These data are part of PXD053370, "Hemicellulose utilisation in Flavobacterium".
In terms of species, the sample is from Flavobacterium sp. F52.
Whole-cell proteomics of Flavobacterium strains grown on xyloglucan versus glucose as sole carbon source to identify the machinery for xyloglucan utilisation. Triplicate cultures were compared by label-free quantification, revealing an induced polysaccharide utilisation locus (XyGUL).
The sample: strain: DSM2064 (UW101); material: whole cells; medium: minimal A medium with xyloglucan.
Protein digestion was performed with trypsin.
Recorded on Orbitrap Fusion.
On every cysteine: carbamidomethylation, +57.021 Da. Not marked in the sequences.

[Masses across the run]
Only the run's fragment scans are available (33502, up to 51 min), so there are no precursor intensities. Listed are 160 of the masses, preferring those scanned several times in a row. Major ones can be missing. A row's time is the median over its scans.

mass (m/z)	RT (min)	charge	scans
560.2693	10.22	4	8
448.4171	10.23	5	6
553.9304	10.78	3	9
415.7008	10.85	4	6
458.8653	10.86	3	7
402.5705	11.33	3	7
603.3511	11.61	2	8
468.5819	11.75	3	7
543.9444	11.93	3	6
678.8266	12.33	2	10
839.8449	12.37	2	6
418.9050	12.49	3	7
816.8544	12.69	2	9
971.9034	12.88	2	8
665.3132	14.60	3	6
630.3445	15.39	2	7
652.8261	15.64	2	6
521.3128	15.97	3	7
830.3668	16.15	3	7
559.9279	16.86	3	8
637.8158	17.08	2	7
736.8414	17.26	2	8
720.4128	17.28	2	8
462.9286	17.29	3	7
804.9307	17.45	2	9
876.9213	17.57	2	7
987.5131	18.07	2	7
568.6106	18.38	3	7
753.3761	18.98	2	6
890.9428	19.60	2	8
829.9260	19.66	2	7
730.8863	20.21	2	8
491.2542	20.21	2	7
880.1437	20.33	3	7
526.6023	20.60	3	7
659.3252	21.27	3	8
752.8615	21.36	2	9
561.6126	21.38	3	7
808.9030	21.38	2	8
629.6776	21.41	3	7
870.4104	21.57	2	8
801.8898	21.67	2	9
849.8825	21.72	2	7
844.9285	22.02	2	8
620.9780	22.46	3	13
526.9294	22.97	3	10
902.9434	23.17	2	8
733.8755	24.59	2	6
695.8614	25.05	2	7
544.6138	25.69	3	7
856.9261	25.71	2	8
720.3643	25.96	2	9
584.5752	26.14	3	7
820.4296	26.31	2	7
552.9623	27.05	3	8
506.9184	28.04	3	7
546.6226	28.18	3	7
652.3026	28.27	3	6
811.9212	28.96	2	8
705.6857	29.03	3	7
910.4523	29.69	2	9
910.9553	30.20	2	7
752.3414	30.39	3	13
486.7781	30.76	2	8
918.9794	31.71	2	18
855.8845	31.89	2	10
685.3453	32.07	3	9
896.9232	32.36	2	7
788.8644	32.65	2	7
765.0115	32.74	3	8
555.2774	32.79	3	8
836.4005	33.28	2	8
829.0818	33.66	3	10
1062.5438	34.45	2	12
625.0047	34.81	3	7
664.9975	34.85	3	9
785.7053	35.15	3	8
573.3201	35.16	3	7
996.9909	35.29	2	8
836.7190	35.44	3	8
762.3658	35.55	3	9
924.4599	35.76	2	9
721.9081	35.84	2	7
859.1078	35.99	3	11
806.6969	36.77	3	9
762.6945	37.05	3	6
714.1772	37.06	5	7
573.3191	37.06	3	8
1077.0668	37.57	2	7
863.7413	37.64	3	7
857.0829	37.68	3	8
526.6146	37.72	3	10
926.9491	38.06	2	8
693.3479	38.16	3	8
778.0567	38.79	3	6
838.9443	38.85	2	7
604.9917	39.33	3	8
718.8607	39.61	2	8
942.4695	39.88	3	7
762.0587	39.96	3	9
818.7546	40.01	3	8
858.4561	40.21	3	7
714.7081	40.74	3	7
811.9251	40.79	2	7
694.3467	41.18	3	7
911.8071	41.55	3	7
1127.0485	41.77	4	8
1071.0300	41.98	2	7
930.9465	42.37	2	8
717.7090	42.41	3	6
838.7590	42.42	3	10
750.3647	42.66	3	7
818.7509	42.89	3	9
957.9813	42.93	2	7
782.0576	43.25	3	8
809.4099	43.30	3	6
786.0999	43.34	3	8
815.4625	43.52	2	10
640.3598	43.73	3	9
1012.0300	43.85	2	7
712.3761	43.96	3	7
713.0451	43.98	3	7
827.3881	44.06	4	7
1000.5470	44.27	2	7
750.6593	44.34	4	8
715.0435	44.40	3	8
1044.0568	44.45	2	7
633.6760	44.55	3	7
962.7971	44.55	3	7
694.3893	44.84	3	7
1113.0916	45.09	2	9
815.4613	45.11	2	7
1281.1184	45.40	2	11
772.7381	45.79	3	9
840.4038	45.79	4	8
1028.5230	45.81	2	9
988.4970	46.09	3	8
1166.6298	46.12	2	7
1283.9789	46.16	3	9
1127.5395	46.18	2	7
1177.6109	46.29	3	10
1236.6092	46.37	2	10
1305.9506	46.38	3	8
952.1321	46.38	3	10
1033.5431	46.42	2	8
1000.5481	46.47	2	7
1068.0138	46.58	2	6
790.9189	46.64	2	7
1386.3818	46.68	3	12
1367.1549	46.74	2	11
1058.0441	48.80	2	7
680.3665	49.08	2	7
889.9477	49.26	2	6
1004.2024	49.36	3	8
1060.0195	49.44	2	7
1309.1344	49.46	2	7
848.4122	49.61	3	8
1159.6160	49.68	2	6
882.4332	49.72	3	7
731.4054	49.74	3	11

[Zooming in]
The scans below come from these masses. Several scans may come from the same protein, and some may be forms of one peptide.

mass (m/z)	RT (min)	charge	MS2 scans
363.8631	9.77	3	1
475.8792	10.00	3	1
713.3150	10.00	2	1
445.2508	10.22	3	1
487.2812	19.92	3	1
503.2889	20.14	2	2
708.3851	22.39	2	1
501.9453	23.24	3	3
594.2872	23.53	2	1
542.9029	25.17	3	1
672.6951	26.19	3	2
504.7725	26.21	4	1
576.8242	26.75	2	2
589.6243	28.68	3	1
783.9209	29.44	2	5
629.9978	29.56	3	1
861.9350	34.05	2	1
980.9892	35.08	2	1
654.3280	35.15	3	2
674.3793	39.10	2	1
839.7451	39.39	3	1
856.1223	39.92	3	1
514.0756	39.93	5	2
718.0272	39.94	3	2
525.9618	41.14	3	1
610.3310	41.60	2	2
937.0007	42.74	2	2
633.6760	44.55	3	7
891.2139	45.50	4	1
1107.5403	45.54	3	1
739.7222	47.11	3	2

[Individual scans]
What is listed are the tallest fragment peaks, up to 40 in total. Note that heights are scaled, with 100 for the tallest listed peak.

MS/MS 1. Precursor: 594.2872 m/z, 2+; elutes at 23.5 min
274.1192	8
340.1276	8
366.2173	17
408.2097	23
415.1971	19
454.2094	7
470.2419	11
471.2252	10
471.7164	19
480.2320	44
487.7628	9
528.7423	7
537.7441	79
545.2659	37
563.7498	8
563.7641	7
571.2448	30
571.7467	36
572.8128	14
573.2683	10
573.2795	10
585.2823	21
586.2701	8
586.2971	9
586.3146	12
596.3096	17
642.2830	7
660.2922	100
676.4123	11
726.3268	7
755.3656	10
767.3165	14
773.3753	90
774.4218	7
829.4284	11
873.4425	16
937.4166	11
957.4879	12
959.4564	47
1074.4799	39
Fragment annotation:
- y4, 408.2097
- y5 +H, 545.2659
- y6 +D, 660.2922
- y7 +L, 773.3753
- y8 +W, 959.4564
- y8²⁺, 480.2320
- y9 +D, 1074.4799
- y9²⁺, 537.7441
- b3 +IDW, 415.1971
- y6-H2O, 642.2830
- y7-H2O, 755.3656
- y8-H2O²⁺, 471.2252
- y8-NH3²⁺, 471.7164
- y9-H2O²⁺, 528.7423
- parent-H2O²⁺, 585.2823
Top hit: IDWLDHSSSK
How sure: 99%

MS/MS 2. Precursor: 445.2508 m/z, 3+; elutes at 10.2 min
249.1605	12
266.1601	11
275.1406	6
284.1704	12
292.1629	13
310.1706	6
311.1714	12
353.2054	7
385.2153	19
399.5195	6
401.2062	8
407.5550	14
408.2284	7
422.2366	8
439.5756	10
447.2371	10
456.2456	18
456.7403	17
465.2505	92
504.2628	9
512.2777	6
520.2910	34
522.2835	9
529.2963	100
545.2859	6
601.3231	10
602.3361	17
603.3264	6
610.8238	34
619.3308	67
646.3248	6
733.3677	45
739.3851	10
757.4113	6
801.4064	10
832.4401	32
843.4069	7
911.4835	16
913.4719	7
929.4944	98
Fragment annotation:
- y2 +HK, 284.1704
- y3 +T, 385.2153
- y4 +H, 522.2835
- y5 +P, 619.3308
- y5²⁺, 310.1706
- y6 +N, 733.3677
- y7 +V, 832.4401
- y8 +P, 929.4944
- y8²⁺, 465.2505
- y9²⁺ +K, 529.2963
- y10²⁺ +Y, 610.8238
- y10³⁺, 407.5550
- y2-H2O, 266.1601
- y4-H2O, 504.2628
- y5-H2O, 601.3231
- y8-H2O, 911.4835
- y8-H2O²⁺, 456.2456
- y8-NH3²⁺, 456.7403
- y9-H2O²⁺, 520.2910
- a2, 249.1605
- parent-NH3³⁺, 439.5756
- YK internal, 292.1629
- PVN internal, 311.1714
- PVNPHT internal, 646.3248
Top hit: IYKPVNPHTHK
How sure: 99%

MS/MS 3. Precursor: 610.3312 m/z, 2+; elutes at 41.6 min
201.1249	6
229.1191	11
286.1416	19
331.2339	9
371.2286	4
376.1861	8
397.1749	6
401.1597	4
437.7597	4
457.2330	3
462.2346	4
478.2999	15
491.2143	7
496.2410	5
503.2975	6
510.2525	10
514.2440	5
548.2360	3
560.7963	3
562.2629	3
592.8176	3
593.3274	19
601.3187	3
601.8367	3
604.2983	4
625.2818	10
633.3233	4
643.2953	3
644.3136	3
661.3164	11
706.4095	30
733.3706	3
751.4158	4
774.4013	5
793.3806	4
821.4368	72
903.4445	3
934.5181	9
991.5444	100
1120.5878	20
Fragment annotation:
- y3 +LAK, 331.2339
- y4 +F, 478.2999
- y5 +D, 593.3274
- y6 +L, 706.4095
- y7 +D, 821.4368
- y8 +L, 934.5181
- y9 +G, 991.5444
- y10 +E, 1120.5878
- y10²⁺, 560.7963
- b2 +VE, 229.1191
- b3 +G, 286.1416
- b5 +LD, 514.2440
- b5-H2O, 496.2410
- a2, 201.1249
- parent-H2O²⁺, 601.3187
- LDF internal, 376.1861
- DLDF internal, 491.2143
Top hit: VEGLDLDFLAK
How sure: 99%

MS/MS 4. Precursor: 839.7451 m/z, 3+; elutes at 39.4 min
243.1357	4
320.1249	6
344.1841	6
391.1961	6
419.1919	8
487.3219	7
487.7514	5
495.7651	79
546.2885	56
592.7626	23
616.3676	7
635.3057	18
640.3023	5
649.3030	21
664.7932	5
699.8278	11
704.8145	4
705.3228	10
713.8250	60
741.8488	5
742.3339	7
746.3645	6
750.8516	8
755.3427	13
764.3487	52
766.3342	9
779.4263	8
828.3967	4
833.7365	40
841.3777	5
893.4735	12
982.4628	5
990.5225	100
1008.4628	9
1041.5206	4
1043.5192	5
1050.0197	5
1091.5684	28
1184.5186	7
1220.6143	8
Fragment annotation:
- y4, 487.3219
- y5 +E, 616.3676
- y6 +Y, 779.4263
- y7 +N, 893.4735
- y8 +P, 990.5225
- y8²⁺, 495.7651
- y9 +T, 1091.5684
- y9²⁺, 546.2885
- y10 +E, 1220.6143
- y18²⁺, 1050.0197
- b3 +FDG, 320.1249
- b4 +V, 419.1919
- b9, 982.4628
- b11 +SD, 1184.5186
- b11²⁺, 592.7626
- b12²⁺ +L, 649.3030
- b13²⁺ +E, 713.8250
- b14²⁺ +T, 764.3487
- b12-H2O²⁺, 640.3023
- b13-H2O²⁺, 704.8145
- b14-H2O²⁺, 755.3427
- a4, 391.1961
- parent-H2O³⁺, 833.7365
Top hit: FDGVPHESISDLETPNYENILK
How sure: 99%

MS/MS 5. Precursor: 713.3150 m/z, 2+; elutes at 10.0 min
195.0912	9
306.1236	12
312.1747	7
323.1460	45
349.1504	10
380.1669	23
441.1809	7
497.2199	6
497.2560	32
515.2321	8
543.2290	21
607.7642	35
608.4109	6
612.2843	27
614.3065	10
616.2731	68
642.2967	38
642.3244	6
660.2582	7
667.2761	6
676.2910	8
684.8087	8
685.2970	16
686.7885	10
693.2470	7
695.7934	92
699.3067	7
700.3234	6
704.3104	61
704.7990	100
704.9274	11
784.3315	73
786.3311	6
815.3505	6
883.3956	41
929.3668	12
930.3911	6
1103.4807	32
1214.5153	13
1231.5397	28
Fragment annotation:
- y2 +HR, 312.1747
- y4 +GQ, 497.2560
- y5 +D, 612.2843
- y7 +GD, 784.3315
- y8 +V, 883.3956
- y10 +GY, 1103.4807
- y11 +Q, 1231.5397
- y11²⁺, 616.2731
- y12²⁺ +H, 684.8087
- b3 +GHQ, 323.1460
- b4 +G, 380.1669
- b5 +Y, 543.2290
- b6 +V, 642.2967
- b9 +GDD, 929.3668
- y11-NH3, 1214.5153
- y11-NH3²⁺, 607.7642
- y12-NH3²⁺, 676.2910
- a5, 515.2321
- a6, 614.3065
- parent-H2O²⁺, 704.3104
- parent-NH3²⁺, 704.7990
- QGY internal, 349.1504
Top hit: GHQGYVGDDGQHR
How sure: 99%

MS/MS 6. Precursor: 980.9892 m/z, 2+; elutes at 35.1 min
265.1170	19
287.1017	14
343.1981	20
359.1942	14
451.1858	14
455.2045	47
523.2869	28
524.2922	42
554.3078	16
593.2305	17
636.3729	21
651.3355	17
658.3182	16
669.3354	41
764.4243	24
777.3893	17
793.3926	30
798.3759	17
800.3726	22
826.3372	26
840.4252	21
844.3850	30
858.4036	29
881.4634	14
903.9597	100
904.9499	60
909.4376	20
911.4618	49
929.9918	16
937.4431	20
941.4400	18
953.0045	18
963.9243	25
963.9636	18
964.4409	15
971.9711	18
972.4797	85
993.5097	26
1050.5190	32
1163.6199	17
Fragment annotation:
- y4, 523.2869
- y5 +I, 636.3729
- y6 +Q, 764.4243
- y8 +ND, 993.5097
- y9 +G, 1050.5190
- y10 +I, 1163.6199
- y15²⁺, 903.9597
- b4, 455.2045
- b6 +TL, 669.3354
- b7 +E, 798.3759
- b8 +I, 911.4618
- b14²⁺, 793.3926
- y3-NH3, 359.1942
- b6-H2O, 651.3355
- parent-H2O²⁺, 971.9711
- parent-NH3²⁺, 972.4797
- YT internal, 265.1170
Top hit: GPHYTLEIGNDQIFQTK
How sure: 99%

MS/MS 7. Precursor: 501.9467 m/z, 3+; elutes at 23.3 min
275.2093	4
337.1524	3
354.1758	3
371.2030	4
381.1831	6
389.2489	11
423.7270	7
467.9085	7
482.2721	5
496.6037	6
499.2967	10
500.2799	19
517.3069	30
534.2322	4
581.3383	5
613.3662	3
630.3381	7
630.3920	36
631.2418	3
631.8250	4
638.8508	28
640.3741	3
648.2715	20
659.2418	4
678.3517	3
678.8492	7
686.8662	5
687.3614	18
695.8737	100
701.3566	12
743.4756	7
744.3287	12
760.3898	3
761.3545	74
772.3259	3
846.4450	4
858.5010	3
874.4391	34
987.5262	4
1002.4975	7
Fragment annotation:
- y2 +KK, 275.2093
- y3 +N, 389.2489
- y4 +Q, 517.3069
- y5 +L, 630.3920
- y6 +I, 743.4756
- y7 +D, 858.5010
- y9²⁺ +RF, 581.3383
- y10²⁺ +D, 638.8508
- y11²⁺ +N, 695.8737
- b6, 761.3545
- b6²⁺, 381.1831
- b7 +I, 874.4391
- b8 +L, 987.5262
- y4-H2O, 499.2967
- y4-NH3, 500.2799
- y5-NH3, 613.3662
- y10-NH3²⁺, 630.3381
- y11-H2O²⁺, 686.8662
- y11-NH3²⁺, 687.3614
- b6-NH3, 744.3287
- a7, 846.4450
- QNK internal, 371.2030
- DRFD internal, 534.2322
Top hit: LNDRFDILQNKK
How sure: 99%

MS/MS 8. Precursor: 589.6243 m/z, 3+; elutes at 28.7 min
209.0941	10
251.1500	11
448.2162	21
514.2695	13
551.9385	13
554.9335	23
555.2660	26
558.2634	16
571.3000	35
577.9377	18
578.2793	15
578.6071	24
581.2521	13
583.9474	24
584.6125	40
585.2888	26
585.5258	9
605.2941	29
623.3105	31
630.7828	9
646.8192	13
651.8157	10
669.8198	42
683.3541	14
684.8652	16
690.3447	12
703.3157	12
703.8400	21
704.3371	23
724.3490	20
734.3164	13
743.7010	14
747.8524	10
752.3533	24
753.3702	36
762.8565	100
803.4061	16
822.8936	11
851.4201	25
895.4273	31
Fragment annotation:
- y5, 683.3541
- y7 +PD, 895.4273
- y7²⁺, 448.2162
- y10²⁺ +ADK, 605.2941
- y11²⁺ +E, 669.8198
- y12²⁺ +W, 762.8565
- b4, 558.2634
- parent-NH3³⁺, 583.9474
Top hit: NKWEADKPDDFFVR
How sure: 90%

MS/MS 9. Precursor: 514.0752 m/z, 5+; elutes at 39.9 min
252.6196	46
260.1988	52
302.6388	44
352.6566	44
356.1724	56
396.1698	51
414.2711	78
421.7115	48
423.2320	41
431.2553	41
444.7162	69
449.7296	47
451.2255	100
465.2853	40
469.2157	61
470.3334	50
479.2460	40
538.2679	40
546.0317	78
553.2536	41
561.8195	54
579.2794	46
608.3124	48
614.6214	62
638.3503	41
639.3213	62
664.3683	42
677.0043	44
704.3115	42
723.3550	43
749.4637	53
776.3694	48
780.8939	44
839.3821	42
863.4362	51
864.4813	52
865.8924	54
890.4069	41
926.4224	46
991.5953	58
Fragment annotation:
- y2 +IK, 260.1988
- y4 +PL, 470.3334
- y7 +HAA, 749.4637
- y9 +LE, 991.5953
- y10²⁺ +M, 561.8195
Top hit: AIAIHEAGHATVSWMLEHAAPLIK
How sure: 60%

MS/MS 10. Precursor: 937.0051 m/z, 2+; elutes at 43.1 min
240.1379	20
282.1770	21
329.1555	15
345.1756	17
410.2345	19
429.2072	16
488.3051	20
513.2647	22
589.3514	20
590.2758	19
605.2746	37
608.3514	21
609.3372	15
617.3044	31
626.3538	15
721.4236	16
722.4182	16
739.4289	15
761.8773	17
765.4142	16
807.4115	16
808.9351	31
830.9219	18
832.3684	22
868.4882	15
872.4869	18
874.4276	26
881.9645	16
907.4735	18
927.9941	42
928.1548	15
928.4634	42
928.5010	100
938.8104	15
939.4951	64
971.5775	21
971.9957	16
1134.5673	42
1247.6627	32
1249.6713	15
Fragment annotation:
- y8, 874.4276
- y10 +FI, 1134.5673
- y11 +I, 1247.6627
- y16²⁺, 872.4869
- b3 +EKS, 345.1756
- b5 +PA, 513.2647
- b6 +I, 626.3538
- b7 +I, 739.4289
- y8-NH3²⁺, 429.2072
- b2-H2O, 240.1379
- b6-H2O, 608.3514
- b7-H2O, 721.4236
- b7-NH3, 722.4182
- b8-H2O, 868.4882
- parent-H2O²⁺, 927.9941
- parent-NH3²⁺, 928.5010
Top hit: EKSPAIIFIDEIDAVGR
How sure: 90%

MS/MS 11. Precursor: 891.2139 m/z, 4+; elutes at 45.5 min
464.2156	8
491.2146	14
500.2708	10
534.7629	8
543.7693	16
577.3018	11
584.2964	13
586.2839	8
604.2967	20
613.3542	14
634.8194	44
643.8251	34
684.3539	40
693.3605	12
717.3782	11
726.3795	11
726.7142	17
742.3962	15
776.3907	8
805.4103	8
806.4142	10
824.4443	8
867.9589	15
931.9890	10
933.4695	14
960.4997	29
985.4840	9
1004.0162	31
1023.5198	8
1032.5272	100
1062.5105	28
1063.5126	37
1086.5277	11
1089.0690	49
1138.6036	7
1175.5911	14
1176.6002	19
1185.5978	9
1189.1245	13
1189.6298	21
Fragment annotation:
- y14²⁺, 824.4443
- y15²⁺ +S, 867.9589
- y16²⁺ +Q, 931.9890
- y17²⁺ +G, 960.4997
- y18²⁺ +S, 1004.0162
- y19²⁺ +G, 1032.5272
- y20²⁺ +I, 1089.0690
- y20³⁺, 726.3795
- y21²⁺ +V, 1138.6036
- y22²⁺ +T, 1189.1245
- b4, 500.2708
- b5 +L, 613.3542
- b6 +E, 742.3962
- b8 +QD, 985.4840
- b9 +T, 1086.5277
- b9²⁺, 543.7693
- b10 +V, 1185.5978
- b11²⁺ +T, 643.8251
- b12²⁺ +V, 693.3605
- y19-H2O²⁺, 1023.5198
- b9-H2O²⁺, 534.7629
- b10-H2O²⁺, 584.2964
- b11-H2O²⁺, 634.8194
- b12-H2O²⁺, 684.3539
- y20³⁺+i, 726.7142
- y22²⁺+i, 1189.6298
Top hit: KEEILEQDTVTVIGSGQSAAEVFFDLLQNRPK
How sure: 90%

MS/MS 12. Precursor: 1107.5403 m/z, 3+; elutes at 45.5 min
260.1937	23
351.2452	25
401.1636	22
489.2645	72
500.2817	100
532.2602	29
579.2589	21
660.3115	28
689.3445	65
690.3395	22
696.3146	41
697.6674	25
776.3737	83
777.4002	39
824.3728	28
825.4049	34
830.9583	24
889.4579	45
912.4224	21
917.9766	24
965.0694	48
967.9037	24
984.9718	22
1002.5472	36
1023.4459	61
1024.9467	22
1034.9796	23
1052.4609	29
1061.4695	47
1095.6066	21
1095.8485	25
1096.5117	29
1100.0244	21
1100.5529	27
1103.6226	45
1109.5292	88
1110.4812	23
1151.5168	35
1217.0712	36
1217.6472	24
Fragment annotation:
- y5, 489.2645
- y7 +AE, 689.3445
- y8 +S, 776.3737
- y9 +L, 889.4579
- y10 +L, 1002.5472
- b5, 532.2602
- b4-H2O, 401.1636
Top hit: TTSELYQAFYDAQEDTSIGVVLLSAEGPSTK
How sure: 60%

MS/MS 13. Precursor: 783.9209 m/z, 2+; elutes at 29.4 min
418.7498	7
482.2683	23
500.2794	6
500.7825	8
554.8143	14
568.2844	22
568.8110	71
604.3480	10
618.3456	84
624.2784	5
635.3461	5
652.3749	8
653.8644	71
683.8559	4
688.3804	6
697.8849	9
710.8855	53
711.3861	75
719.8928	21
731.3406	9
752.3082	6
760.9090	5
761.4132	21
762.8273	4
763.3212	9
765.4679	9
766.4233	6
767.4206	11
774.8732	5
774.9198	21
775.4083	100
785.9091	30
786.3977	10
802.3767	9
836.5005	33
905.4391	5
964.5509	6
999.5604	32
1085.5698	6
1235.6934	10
Fragment annotation:
- y5, 568.2844
- y6 +Y, 731.3406
- y7 +A, 802.3767
- y10 +GLI, 1085.5698
- b4, 482.2683
- b6 +GL, 652.3749
- b7 +I, 765.4679
- b8 +A, 836.5005
- b8²⁺, 418.7498
- b9 +Y, 999.5604
- b9²⁺, 500.2794
- b10²⁺ +H, 568.8110
- b11 +V, 1235.6934
- b11²⁺, 618.3456
- b12²⁺ +A, 653.8644
- b13²⁺ +N, 710.8855
- b6-NH3, 635.3461
- parent-H2O²⁺, 774.9198
- parent-NH3²⁺, 775.4083
- b9²⁺+i, 500.7825
- b13²⁺+i, 711.3861
Top hit: RPIDGLIAYHVANQ
How sure: 99%

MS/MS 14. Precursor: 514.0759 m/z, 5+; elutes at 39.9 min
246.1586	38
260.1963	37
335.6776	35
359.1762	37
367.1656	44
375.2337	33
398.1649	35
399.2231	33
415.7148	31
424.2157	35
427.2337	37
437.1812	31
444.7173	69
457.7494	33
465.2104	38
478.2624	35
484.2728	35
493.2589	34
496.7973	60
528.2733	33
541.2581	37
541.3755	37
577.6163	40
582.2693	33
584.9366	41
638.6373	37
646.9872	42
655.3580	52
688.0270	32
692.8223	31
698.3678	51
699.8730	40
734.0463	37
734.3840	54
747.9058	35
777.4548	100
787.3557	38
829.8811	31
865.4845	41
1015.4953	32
Fragment annotation:
- y2 +IK, 260.1963
- y5 +APL, 541.3755
- y7²⁺ +HA, 375.2337
- y12²⁺, 698.3678
- y13²⁺ +V, 747.9058
Top hit: AIAIHEAGHATVSWMLEHAAPLIK
How sure: 60%

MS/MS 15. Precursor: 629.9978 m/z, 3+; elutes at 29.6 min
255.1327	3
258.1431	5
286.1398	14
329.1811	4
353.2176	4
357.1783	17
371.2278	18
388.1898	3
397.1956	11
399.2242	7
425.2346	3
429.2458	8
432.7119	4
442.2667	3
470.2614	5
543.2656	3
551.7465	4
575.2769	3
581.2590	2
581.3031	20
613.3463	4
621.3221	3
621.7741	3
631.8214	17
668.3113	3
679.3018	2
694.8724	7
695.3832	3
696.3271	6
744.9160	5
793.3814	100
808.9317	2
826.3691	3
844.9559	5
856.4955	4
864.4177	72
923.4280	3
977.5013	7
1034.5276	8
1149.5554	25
Fragment annotation:
- y4, 429.2458
- y8, 856.4955
- y12²⁺, 613.3463
- y13²⁺ +Y, 694.8724
- y15²⁺ +EV, 808.9317
Top hit: AEAEVYLNAAALKDPANK
How sure: 90%

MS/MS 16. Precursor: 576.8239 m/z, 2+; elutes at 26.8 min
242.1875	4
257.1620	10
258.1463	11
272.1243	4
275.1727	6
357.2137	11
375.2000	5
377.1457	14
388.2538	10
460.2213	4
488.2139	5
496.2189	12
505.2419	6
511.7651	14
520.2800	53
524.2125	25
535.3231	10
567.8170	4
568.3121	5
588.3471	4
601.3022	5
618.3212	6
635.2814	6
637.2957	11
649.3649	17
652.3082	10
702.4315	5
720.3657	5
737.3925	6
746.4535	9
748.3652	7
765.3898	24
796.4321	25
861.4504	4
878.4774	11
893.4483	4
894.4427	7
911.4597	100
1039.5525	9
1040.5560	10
Fragment annotation:
- y2 +QK, 275.1727
- y3 +L, 388.2538
- y4 +F, 535.3231
- y5 +N, 649.3649
- y6 +F, 796.4321
- y7 +D, 911.4597
- y8 +K, 1039.5525
- y8²⁺, 520.2800
- b2 +LK, 242.1875
- b3 +D, 357.2137
- b5 +FN, 618.3212
- b6 +F, 765.3898
- b7 +L, 878.4774
- y2-H2O, 257.1620
- y2-NH3, 258.1463
- y7-H2O, 893.4483
- y8-NH3²⁺, 511.7651
- b5-NH3, 601.3022
- b6-NH3, 748.3652
- b7-NH3, 861.4504
- a6, 737.3925
- parent-H2O²⁺, 567.8170
- parent-NH3²⁺, 568.3121
- NFL internal, 375.2000
- DFN internal, 377.1457
- KDFN internal, 505.2419
- DFNF internal, 524.2125
- y8+i, 1040.5560
Top hit: LKDFNFLQK
How sure: 50%
Alternative assignments: LKDFNFIQK [50%]
These differ only by I and L, which have the same mass.

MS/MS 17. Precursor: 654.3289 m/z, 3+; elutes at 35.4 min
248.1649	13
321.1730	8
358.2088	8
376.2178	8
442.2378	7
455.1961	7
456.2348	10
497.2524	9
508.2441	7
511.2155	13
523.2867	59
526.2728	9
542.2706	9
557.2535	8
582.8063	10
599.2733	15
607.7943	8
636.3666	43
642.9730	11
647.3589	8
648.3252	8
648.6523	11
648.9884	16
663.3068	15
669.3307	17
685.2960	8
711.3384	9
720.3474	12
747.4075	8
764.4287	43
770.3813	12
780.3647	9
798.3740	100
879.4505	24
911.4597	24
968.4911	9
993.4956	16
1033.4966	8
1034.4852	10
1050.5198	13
The same neutral mass as scan 6, in a different charge state and at about the same time. Shared peaks include scan 6's b6, b7, b8, y4, y5, y6, y8 and y9.
Fragment annotation:
- y3 +QTK, 376.2178
- y4 +F, 523.2867
- y5 +I, 636.3666
- y6 +Q, 764.4287
- y7 +D, 879.4505
- y8 +N, 993.4956
- y8²⁺, 497.2524
- y9 +G, 1050.5198
- b4, 455.1961
- b6 +TL, 669.3307
- b7 +E, 798.3740
- b8 +I, 911.4597
- b8²⁺, 456.2348
- b9 +G, 968.4911
- b11²⁺ +ND, 599.2733
- b12²⁺ +Q, 663.3068
- y3-H2O, 358.2088
- y6-NH3, 747.4075
- y9-NH3, 1033.4966
- b7-H2O, 780.3647
- b13-NH3²⁺, 711.3384
- a7, 770.3813
- parent-H2O³⁺, 648.3252
- parent-NH3³⁺, 648.6523
- parent-NH3³⁺+i, 648.9884
Top hit: GPHYTLEIGNDQIFQTK
How sure: 99%

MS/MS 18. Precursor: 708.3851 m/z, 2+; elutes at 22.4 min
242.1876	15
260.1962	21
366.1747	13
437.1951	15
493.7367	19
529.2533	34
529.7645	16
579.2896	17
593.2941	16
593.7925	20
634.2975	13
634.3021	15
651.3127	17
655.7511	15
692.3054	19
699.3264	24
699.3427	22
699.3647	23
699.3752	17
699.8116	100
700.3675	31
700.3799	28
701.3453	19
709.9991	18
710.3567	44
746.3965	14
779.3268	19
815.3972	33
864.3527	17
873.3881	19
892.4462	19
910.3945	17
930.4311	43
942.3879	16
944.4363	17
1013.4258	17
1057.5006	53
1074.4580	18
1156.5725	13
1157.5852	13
Fragment annotation:
- y2 +IK, 260.1962
- b7, 873.3881
- b7²⁺, 437.1951
- b8²⁺ +L, 493.7367
- b9 +A, 1057.5006
- b9²⁺, 529.2533
- b10 +V, 1156.5725
- parent-H2O²⁺, 699.3752
- b10+i, 1157.5852
Top hit: RIECEQGLAVIK
How sure: 90%

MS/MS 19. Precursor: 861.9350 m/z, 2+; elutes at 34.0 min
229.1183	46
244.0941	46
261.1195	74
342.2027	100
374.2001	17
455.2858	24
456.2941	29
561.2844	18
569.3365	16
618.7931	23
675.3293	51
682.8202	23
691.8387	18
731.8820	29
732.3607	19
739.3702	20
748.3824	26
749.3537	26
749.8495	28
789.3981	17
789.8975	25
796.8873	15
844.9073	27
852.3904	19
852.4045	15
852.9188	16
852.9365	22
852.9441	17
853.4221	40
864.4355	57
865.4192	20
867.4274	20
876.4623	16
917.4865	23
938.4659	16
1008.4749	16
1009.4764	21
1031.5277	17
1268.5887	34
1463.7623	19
Fragment annotation:
- y2 +NQ, 261.1195
- y3 +I, 374.2001
- y7, 867.4274
- y8 +A, 938.4659
- y11 +NSE, 1268.5887
- b2 +DI, 229.1183
- b3 +I, 342.2027
- b4 +I, 455.2858
- b5 +N, 569.3365
- b11²⁺, 618.7931
- b12²⁺ +L, 675.3293
- b13²⁺ +I, 731.8820
- y2-NH3, 244.0941
- y12-NH3²⁺, 682.8202
- y13-NH3²⁺, 739.3702
- parent-H2O²⁺, 852.9365
- parent-NH3²⁺, 853.4221
Top hit: DIIINSEAEHNLINQ
How sure: 99%

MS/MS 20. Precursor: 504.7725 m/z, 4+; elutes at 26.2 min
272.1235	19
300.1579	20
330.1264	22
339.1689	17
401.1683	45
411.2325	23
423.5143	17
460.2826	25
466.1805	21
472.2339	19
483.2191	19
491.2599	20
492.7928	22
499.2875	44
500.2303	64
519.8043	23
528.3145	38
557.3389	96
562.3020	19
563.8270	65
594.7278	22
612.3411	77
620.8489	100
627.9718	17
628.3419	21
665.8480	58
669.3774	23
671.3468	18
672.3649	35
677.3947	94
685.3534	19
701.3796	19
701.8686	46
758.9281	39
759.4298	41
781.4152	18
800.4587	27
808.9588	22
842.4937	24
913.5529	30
Compared with scan 15, this peptide measures about 128.09 Da heavier. Shifted by that mass, divided by the ion's charge: that scan's y4 to 557.3389 (y5 here), y12²⁺ to 677.3947 (y13²⁺ here), y13²⁺ to 758.9281 (y14²⁺ here).
Fragment annotation:
- y4, 460.2826
- y5 +P, 557.3389
- y6 +D, 672.3649
- y7 +K, 800.4587
- y8 +L, 913.5529
- y9²⁺ +A, 492.7928
- y10²⁺ +A, 528.3145
- y11²⁺ +A, 563.8270
- y12²⁺ +N, 620.8489
- y13²⁺ +L, 677.3947
- y14²⁺ +Y, 758.9281
- b3 +AEA, 272.1235
- b4 +E, 401.1683
- b5 +V, 500.2303
- y10-NH3²⁺, 519.8043
- y12-NH3²⁺, 612.3411
- EAE internal, 330.1264
- PANK internal, 411.2325
- y14²⁺+i, 759.4298
Top hit: AEAEVYLNAAALKDPANKK
How sure: 99%

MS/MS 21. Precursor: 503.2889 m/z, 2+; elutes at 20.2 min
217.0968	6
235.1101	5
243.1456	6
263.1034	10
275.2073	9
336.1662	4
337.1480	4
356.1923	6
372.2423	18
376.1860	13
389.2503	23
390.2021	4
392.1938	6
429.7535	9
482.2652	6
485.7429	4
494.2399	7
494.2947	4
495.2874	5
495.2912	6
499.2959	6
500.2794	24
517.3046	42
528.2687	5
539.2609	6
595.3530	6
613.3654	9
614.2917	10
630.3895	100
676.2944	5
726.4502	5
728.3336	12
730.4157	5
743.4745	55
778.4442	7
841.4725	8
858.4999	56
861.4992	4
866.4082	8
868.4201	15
Relative to scan 7, this peptide measures about 498.26 Da lighter. The peaks in common include that scan's y2, y3, y4, y5, y6 and y7. Shifted by that mass: scan 7's b6 to 263.1034 (b2 here), b7 to 376.1860 (b3 here).
Fragment annotation:
- y2 +KK, 275.2073
- y3 +N, 389.2503
- y4 +Q, 517.3046
- y5 +L, 630.3895
- y6 +I, 743.4745
- y6²⁺, 372.2423
- y7 +D, 858.4999
- y7²⁺, 429.7535
- b2 +FD, 263.1034
- b3 +I, 376.1860
- y4-H2O, 499.2959
- y4-NH3, 500.2794
- y5-NH3, 613.3654
- y6-NH3, 726.4502
- a2, 235.1101
- NK internal, 243.1456
- LQN internal, 356.1923
Top hit: FDILQNKK
How sure: 99%

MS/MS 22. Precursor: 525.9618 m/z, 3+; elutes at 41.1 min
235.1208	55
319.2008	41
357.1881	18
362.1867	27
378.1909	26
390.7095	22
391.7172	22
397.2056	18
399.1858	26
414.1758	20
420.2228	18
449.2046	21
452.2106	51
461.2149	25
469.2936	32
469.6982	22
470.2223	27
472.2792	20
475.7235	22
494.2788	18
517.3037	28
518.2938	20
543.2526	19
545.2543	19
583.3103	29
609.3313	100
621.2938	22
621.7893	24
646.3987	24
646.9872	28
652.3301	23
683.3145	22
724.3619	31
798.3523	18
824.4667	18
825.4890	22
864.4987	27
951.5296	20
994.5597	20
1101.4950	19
Fragment annotation: no assignments
Top hit: no reliable match

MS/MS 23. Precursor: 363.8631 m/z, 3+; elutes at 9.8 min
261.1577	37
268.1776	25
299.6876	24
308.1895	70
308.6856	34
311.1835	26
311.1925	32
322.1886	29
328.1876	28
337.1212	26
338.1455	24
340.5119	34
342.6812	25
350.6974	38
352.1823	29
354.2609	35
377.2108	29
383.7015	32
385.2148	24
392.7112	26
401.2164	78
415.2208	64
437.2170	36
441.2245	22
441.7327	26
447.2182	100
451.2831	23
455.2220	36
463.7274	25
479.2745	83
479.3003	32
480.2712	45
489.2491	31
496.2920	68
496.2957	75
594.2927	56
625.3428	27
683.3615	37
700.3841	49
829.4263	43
Fragment annotation:
- y2 +NK, 261.1577
- y4 +GE, 447.2182
- y5 +F, 594.2927
- b4, 496.2957
- b5²⁺ +F, 322.1886
- b6 +G, 700.3841
- b6²⁺, 350.6974
- b7 +E, 829.4263
- b7²⁺, 415.2208
- b2-NH3, 268.1776
- b4-NH3, 479.2745
- b6-NH3, 683.3615
- b8-NH3²⁺, 463.7274
- a3, 354.2609
Top hit: RKPNFGENK
How sure: 98%

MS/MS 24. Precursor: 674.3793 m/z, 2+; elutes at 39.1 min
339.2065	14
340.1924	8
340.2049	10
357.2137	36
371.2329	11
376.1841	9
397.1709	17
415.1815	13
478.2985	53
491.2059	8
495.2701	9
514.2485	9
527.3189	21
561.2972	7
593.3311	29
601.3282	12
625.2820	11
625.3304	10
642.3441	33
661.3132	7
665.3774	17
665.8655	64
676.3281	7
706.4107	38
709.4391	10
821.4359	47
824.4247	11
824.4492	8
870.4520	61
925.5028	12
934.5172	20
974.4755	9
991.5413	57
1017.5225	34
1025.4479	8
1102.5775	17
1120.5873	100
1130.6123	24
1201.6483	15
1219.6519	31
Against scan 3, the neutral mass is about 128.10 Da heavier. Recurring here: that scan's y4, y5, y6, y7, y8, y9 and y10. Shifted by that mass: that scan's b2 to 357.2137 (b3 here), b5 to 642.3441 (b6 here).
Fragment annotation:
- y4, 478.2985
- y5 +D, 593.3311
- y6 +L, 706.4107
- y7 +D, 821.4359
- y8 +L, 934.5172
- y9 +G, 991.5413
- y10 +E, 1120.5873
- y11 +V, 1219.6519
- b3 +KVE, 357.2137
- b5 +GL, 527.3189
- b6 +D, 642.3441
- b8 +LD, 870.4520
- b9 +F, 1017.5225
- b10 +L, 1130.6123
- b11 +A, 1201.6483
- b11²⁺, 601.3282
- y10-H2O, 1102.5775
- b3-H2O, 339.2065
- b3-NH3, 340.1924
- parent-H2O²⁺, 665.3774
- parent-NH3²⁺, 665.8655
- LDF internal, 376.1841
- EGLD internal, 415.1815
Top hit: KVEGLDLDFLAK
How sure: 99%

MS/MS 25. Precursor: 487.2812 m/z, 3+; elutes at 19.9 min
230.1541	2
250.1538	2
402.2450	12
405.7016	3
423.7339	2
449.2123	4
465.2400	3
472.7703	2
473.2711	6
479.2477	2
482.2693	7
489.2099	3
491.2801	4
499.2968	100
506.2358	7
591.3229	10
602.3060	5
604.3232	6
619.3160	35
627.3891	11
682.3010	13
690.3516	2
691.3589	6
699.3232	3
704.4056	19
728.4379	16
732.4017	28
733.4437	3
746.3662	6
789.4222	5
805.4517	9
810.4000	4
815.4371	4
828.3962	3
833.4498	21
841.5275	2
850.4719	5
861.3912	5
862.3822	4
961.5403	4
Fragment annotation:
- y4, 402.2450
- y5 +P, 499.2968
- y5²⁺, 250.1538
- y6 +K, 627.3891
- y7 +T, 728.4379
- y8 +I, 841.5275
- b3 +RYE, 449.2123
- b4 +G, 506.2358
- b5 +L, 619.3160
- b6 +I, 732.4017
- b7 +T, 833.4498
- b8 +K, 961.5403
- y5-NH3, 482.2693
- b4-NH3, 489.2099
- b7-H2O, 815.4371
- a5, 591.3229
- a6, 704.4056
- a7, 805.4517
Top hit: RYEGLITKPGLGR
How sure: 99%

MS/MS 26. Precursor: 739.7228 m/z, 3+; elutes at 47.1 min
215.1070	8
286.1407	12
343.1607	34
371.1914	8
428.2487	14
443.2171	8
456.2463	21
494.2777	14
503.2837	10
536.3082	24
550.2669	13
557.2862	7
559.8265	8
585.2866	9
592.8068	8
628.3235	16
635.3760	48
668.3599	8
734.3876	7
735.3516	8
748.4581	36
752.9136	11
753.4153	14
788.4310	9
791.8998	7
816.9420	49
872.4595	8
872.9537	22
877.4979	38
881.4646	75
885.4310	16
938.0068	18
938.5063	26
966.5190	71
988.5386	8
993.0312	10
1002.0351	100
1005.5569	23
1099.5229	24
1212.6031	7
Fragment annotation:
- y4, 536.3082
- y5 +V, 635.3760
- y6 +I, 748.4581
- y7 +E, 877.4979
- y8 +Q, 1005.5569
- y8²⁺, 503.2837
- y9²⁺ +I, 559.8265
- y12²⁺ +KEE, 752.9136
- y13²⁺ +A, 788.4310
- y14²⁺ +G, 816.9420
- y15²⁺ +E, 881.4646
- y16²⁺ +L, 938.0068
- y17²⁺ +G, 966.5190
- y18²⁺ +A, 1002.0351
- y18³⁺, 668.3599
- b3 +DVA, 286.1407
- b4 +G, 343.1607
- b5 +L, 456.2463
- b6 +E, 585.2866
- b11, 1099.5229
- b11²⁺, 550.2669
- b12 +I, 1212.6031
- b14²⁺ +QE, 735.3516
- b15²⁺ +I, 791.8998
- y8-NH3, 988.5386
- y8-H2O²⁺, 494.2777
- y15-H2O²⁺, 872.4595
- y15-NH3²⁺, 872.9537
- y18-H2O²⁺, 993.0312
- a5, 428.2487
- EIQ internal, 371.1914
- y12²⁺+i, 753.4153
- y16²⁺+i, 938.5063
Top hit: DVAGLEGAKEEIQEIVEFLK
How sure: 99%

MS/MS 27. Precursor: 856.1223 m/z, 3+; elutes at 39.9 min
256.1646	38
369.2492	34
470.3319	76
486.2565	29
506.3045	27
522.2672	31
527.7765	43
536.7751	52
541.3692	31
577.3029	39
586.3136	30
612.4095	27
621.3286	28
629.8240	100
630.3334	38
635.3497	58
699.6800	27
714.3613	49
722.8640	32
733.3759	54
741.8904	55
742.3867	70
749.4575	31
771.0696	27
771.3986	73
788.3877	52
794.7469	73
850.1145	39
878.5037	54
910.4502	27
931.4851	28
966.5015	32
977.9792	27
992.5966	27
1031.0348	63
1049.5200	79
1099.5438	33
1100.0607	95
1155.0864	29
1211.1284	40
Fragment annotation:
- y4, 470.3319
- y5 +A, 541.3692
- y6 +A, 612.4095
- y7 +H, 749.4575
- y8 +E, 878.5037
- y18²⁺, 966.5015
- y19²⁺ +E, 1031.0348
- y20²⁺ +H, 1099.5438
- y21³⁺ +I, 771.0696
- y22³⁺ +A, 794.7469
- b3 +AIA, 256.1646
- b4 +I, 369.2492
- b5 +H, 506.3045
- b6 +E, 635.3497
- b10²⁺, 486.2565
- b11²⁺ +T, 536.7751
- b12²⁺ +V, 586.3136
- b13²⁺ +S, 629.8240
- b14²⁺ +W, 722.8640
- b15²⁺ +M, 788.3877
- b18²⁺ +LEH, 977.9792
- b11-H2O²⁺, 527.7765
- b12-H2O²⁺, 577.3029
- parent-H2O³⁺, 850.1145
- y21³⁺+i, 771.3986
Top hit: AIAIHEAGHATVSWMLEHAAPLIK
How sure: 99%

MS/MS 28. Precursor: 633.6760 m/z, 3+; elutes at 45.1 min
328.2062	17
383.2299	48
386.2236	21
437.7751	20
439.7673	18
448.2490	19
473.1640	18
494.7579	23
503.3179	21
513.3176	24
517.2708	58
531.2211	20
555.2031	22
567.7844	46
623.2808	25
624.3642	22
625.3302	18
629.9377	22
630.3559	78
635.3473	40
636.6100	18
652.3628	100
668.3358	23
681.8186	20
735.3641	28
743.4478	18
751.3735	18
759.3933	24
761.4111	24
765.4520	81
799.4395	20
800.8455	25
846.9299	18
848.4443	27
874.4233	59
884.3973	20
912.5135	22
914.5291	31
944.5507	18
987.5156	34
Fragment annotation:
- y5, 517.2708
- y6 +I, 630.3559
- y7 +E, 759.3933
- y8 +D, 874.4233
- y9 +I, 987.5156
- y10²⁺ +F, 567.7844
- b6, 652.3628
- b7 +I, 765.4520
- b7²⁺, 383.2299
- b8 +F, 912.5135
- b11²⁺ +IDE, 635.3473
- y15-H2O²⁺, 799.4395
- b8-NH3²⁺, 448.2490
Top hit: [Delta:H(2)C(2)]-EKSPAIIFIDEIDAVGR
How sure: 25%

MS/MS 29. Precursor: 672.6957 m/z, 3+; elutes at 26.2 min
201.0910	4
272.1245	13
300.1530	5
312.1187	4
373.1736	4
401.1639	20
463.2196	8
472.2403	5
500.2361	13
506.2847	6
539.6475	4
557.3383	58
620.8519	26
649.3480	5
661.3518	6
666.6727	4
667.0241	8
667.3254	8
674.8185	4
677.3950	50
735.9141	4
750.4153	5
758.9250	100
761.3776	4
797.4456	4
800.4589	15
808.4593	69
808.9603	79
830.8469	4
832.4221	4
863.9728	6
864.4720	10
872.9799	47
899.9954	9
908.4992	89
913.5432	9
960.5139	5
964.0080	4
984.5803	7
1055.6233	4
The same neutral mass as scan 20, in a different charge state and at about the same time. The peaks in common include scan 20's b4, b5, y5, y7, y8, y12²⁺, y13²⁺ and y14²⁺.
Fragment annotation:
- y5, 557.3383
- y7 +KD, 800.4589
- y8 +L, 913.5432
- y9 +A, 984.5803
- y10 +A, 1055.6233
- y12²⁺ +NA, 620.8519
- y13²⁺ +L, 677.3950
- y14²⁺ +Y, 758.9250
- y15²⁺ +V, 808.4593
- y16²⁺ +E, 872.9799
- y17²⁺ +A, 908.4992
- b3 +AEA, 272.1245
- b4 +E, 401.1639
- b5 +V, 500.2361
- y14-NH3²⁺, 750.4153
- y16-H2O²⁺, 863.9728
- y16-NH3²⁺, 864.4720
- y18-H2O²⁺, 964.0080
- a4, 373.1736
- a5, 472.2403
- parent-NH3³⁺, 667.0241
- AEV internal, 300.1530
- AEVY internal, 463.2196
- y15²⁺+i, 808.9603
Top hit: AEAEVYLNAAALKDPANKK
How sure: 99%

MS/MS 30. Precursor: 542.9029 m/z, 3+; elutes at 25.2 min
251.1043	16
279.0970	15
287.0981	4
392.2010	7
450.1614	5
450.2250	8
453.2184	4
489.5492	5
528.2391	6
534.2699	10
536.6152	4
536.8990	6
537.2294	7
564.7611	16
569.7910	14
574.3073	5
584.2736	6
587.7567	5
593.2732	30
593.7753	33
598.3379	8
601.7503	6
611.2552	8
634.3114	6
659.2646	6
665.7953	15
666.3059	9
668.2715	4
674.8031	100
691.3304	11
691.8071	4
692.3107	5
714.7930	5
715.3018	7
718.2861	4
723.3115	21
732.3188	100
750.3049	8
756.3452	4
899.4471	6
Fragment annotation:
- y4, 598.3379
- y6 +WD, 899.4471
- y6²⁺, 450.2250
- y8²⁺ +ND, 564.7611
- y9²⁺ +G, 593.2732
- y10²⁺ +Y, 674.8031
- y11²⁺ +D, 732.3188
- b2 +YD, 279.0970
- y3-NH3, 453.2184
- y9-H2O²⁺, 584.2736
- y10-H2O²⁺, 665.7953
- y11-H2O²⁺, 723.3115
- a2, 251.1043
- parent-H2O³⁺, 536.8990
- parent-NH3³⁺, 537.2294
- GND internal, 287.0981
- DYGN internal, 450.1614
- y9²⁺+i, 593.7753
Top hit: YDYGNDWDKWHK
How sure: 99%

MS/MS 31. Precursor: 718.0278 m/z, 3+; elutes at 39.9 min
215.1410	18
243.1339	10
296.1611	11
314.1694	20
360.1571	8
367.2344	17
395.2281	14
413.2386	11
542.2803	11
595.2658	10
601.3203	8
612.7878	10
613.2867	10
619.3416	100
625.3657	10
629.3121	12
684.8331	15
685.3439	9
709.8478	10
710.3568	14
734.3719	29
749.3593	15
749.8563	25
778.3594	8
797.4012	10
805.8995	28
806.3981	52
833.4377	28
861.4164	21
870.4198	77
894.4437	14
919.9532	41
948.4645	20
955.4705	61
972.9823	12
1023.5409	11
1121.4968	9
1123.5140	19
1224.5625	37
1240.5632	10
Fragment annotation:
- y5, 619.3416
- y6 +D, 734.3719
- y7 +V, 833.4377
- y8 +D, 948.4645
- y10 +EY, 1240.5632
- y11²⁺ +K, 684.8331
- y12²⁺ +E, 749.3593
- y13²⁺ +L, 805.8995
- y14²⁺ +E, 870.4198
- y15²⁺ +V, 919.9532
- y16²⁺ +A, 955.4705
- b2 +EL, 243.1339
- b3 +A, 314.1694
- b4 +V, 413.2386
- b5 +E, 542.2803
- b12²⁺, 709.8478
- y14-H2O²⁺, 861.4164
- b3-H2O, 296.1611
- b4-H2O, 395.2281
- b9-H2O, 1023.5409
- a2, 215.1410
- PDF internal, 360.1571
- y12²⁺+i, 749.8563
- y13²⁺+i, 806.3981
Top hit: ELAVELEKEYDVDPDFIK
How sure: 99%

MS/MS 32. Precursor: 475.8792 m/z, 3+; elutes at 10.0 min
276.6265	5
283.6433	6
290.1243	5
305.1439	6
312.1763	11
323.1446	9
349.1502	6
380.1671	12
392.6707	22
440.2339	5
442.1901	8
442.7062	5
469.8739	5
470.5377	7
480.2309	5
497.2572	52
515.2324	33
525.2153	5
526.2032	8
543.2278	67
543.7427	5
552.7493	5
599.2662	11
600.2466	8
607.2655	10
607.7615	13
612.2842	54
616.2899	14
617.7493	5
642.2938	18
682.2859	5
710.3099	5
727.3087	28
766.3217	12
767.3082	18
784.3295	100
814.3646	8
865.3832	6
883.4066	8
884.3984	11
The same neutral mass as scan 5, in a different charge state and at about the same time. The peaks in common include that scan's b4, b5, b6, y2, y4, y5, y7 and y8.
Fragment annotation:
- y2 +HR, 312.1763
- y3 +Q, 440.2339
- y4 +G, 497.2572
- y5 +D, 612.2842
- y6 +D, 727.3087
- y7 +G, 784.3295
- y7²⁺, 392.6707
- y8 +V, 883.4066
- b3 +GHQ, 323.1446
- b4 +G, 380.1671
- b5 +Y, 543.2278
- b6 +V, 642.2938
- y4-NH3, 480.2309
- y7-H2O, 766.3217
- y7-NH3, 767.3082
- y8-H2O, 865.3832
- y11-H2O²⁺, 607.2655
- y11-NH3²⁺, 607.7615
- b5-H2O, 525.2153
- b5-NH3, 526.2032
- b7-NH3, 682.2859
- b12-NH3²⁺, 617.7493
- a5, 515.2324
- parent-H2O³⁺, 469.8739
- QGY internal, 349.1502
Top hit: GHQGYVGDDGQHR
How sure: 99%

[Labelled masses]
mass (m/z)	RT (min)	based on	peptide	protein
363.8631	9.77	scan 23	RKPNFGENK	menB
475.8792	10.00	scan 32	GHQGYVGDDGQHR	menB
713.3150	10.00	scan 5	GHQGYVGDDGQHR	menB
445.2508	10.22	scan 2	IYKPVNPHTHK	-
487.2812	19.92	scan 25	RYEGLITKPGLGR	-
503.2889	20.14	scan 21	FDILQNKK	BadF-type ATPase (A0A1G5HCK7)
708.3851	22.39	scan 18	RIECEQGLAVIK	-
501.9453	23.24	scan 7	LNDRFDILQNKK	BadF-type ATPase (A0A1G5HCK7)
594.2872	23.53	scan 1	IDWLDHSSSK	-
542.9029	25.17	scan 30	YDYGNDWDKWHK	-
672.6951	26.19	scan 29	AEAEVYLNAAALKDPANKK	ATP-dependent zinc metalloprotease FtsH (A0AAC9GHK0)
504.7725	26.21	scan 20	AEAEVYLNAAALKDPANKK	ATP-dependent zinc metalloprotease FtsH (A0AAC9GHK0)
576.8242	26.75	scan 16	LKDFNFLQK (I or L uncertain)	ATP-dependent zinc metalloprotease FtsH (A0AAC9GHK0)
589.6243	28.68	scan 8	NKWEADKPDDFFVR	-
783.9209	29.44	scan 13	RPIDGLIAYHVANQ	BadF-type ATPase (A0A1G5HCK7)
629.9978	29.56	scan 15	AEAEVYLNAAALKDPANK	ATP-dependent zinc metalloprotease FtsH (A0AAC9GHK0)
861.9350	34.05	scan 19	DIIINSEAEHNLINQ	-
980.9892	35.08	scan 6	GPHYTLEIGNDQIFQTK	ATP-dependent zinc metalloprotease FtsH (A0AAC9GHK0)
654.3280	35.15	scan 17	GPHYTLEIGNDQIFQTK	ATP-dependent zinc metalloprotease FtsH (A0AAC9GHK0)
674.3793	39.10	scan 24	KVEGLDLDFLAK	ATP-dependent zinc metalloprotease FtsH (A0AAC9GHK0)
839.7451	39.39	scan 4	FDGVPHESISDLETPNYENILK	-
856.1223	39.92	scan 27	AIAIHEAGHATVSWMLEHAAPLIK	ATP-dependent zinc metalloprotease FtsH (A0AAC9GHK0)
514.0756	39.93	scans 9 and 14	AIAIHEAGHATVSWMLEHAAPLIK (uncertain)	ATP-dependent zinc metalloprotease FtsH (A0AAC9GHK0), if the peptide is right
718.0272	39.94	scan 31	ELAVELEKEYDVDPDFIK	BadF-type ATPase (A0A1G5HCK7)
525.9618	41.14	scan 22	unknown	-
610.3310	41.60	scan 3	VEGLDLDFLAK	ATP-dependent zinc metalloprotease FtsH (A0AAC9GHK0)
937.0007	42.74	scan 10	EKSPAIIFIDEIDAVGR	ATP-dependent zinc metalloprotease FtsH (A0AAC9GHK0)
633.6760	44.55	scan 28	[Delta:H(2)C(2)]-EKSPAIIFIDEIDAVGR (only a guess)	ATP-dependent zinc metalloprotease FtsH (A0AAC9GHK0), if the peptide is right
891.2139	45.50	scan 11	KEEILEQDTVTVIGSGQSAAEVFFDLLQNRPK	-
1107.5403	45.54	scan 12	TTSELYQAFYDAQEDTSIGVVLLSAEGPSTK (uncertain)	menB, if the peptide is right
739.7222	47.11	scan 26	DVAGLEGAKEEIQEIVEFLK	ATP-dependent zinc metalloprotease FtsH (A0AAC9GHK0)

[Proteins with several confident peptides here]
- Scans 3, 6, 10, 15, 16, 17, 20, 24, 26, 27 and 29: 9 peptides of ATP-dependent zinc metalloprotease FtsH (ftsH_1, A0AAC9GHK0, Flavobacterium anhuiense). These scans cover residues 68-86, 98-114, 124-132, 193-212, 282-298, 381-392 and 451-474 of its 641 residues. Scans 9, 14 and 28 may belong here too.
- Scans 5, 23 and 32: 2 peptides of 1,4-dihydroxy-2-naphthoyl-CoA synthase (menB, A0A444VYV8, Flavobacterium anhuiense). These scans cover residues 84-96 and 266-274 of its 277 residues. Scan 12 may belong here too.
- Scans 7, 13, 21 and 31: 4 peptides of BadF-type ATPase (BB050_03001, A0A1G5HCK7, Flavobacterium anhuiense). These scans cover residues 46-57, 166-183 and 270-283 of its 283 residues.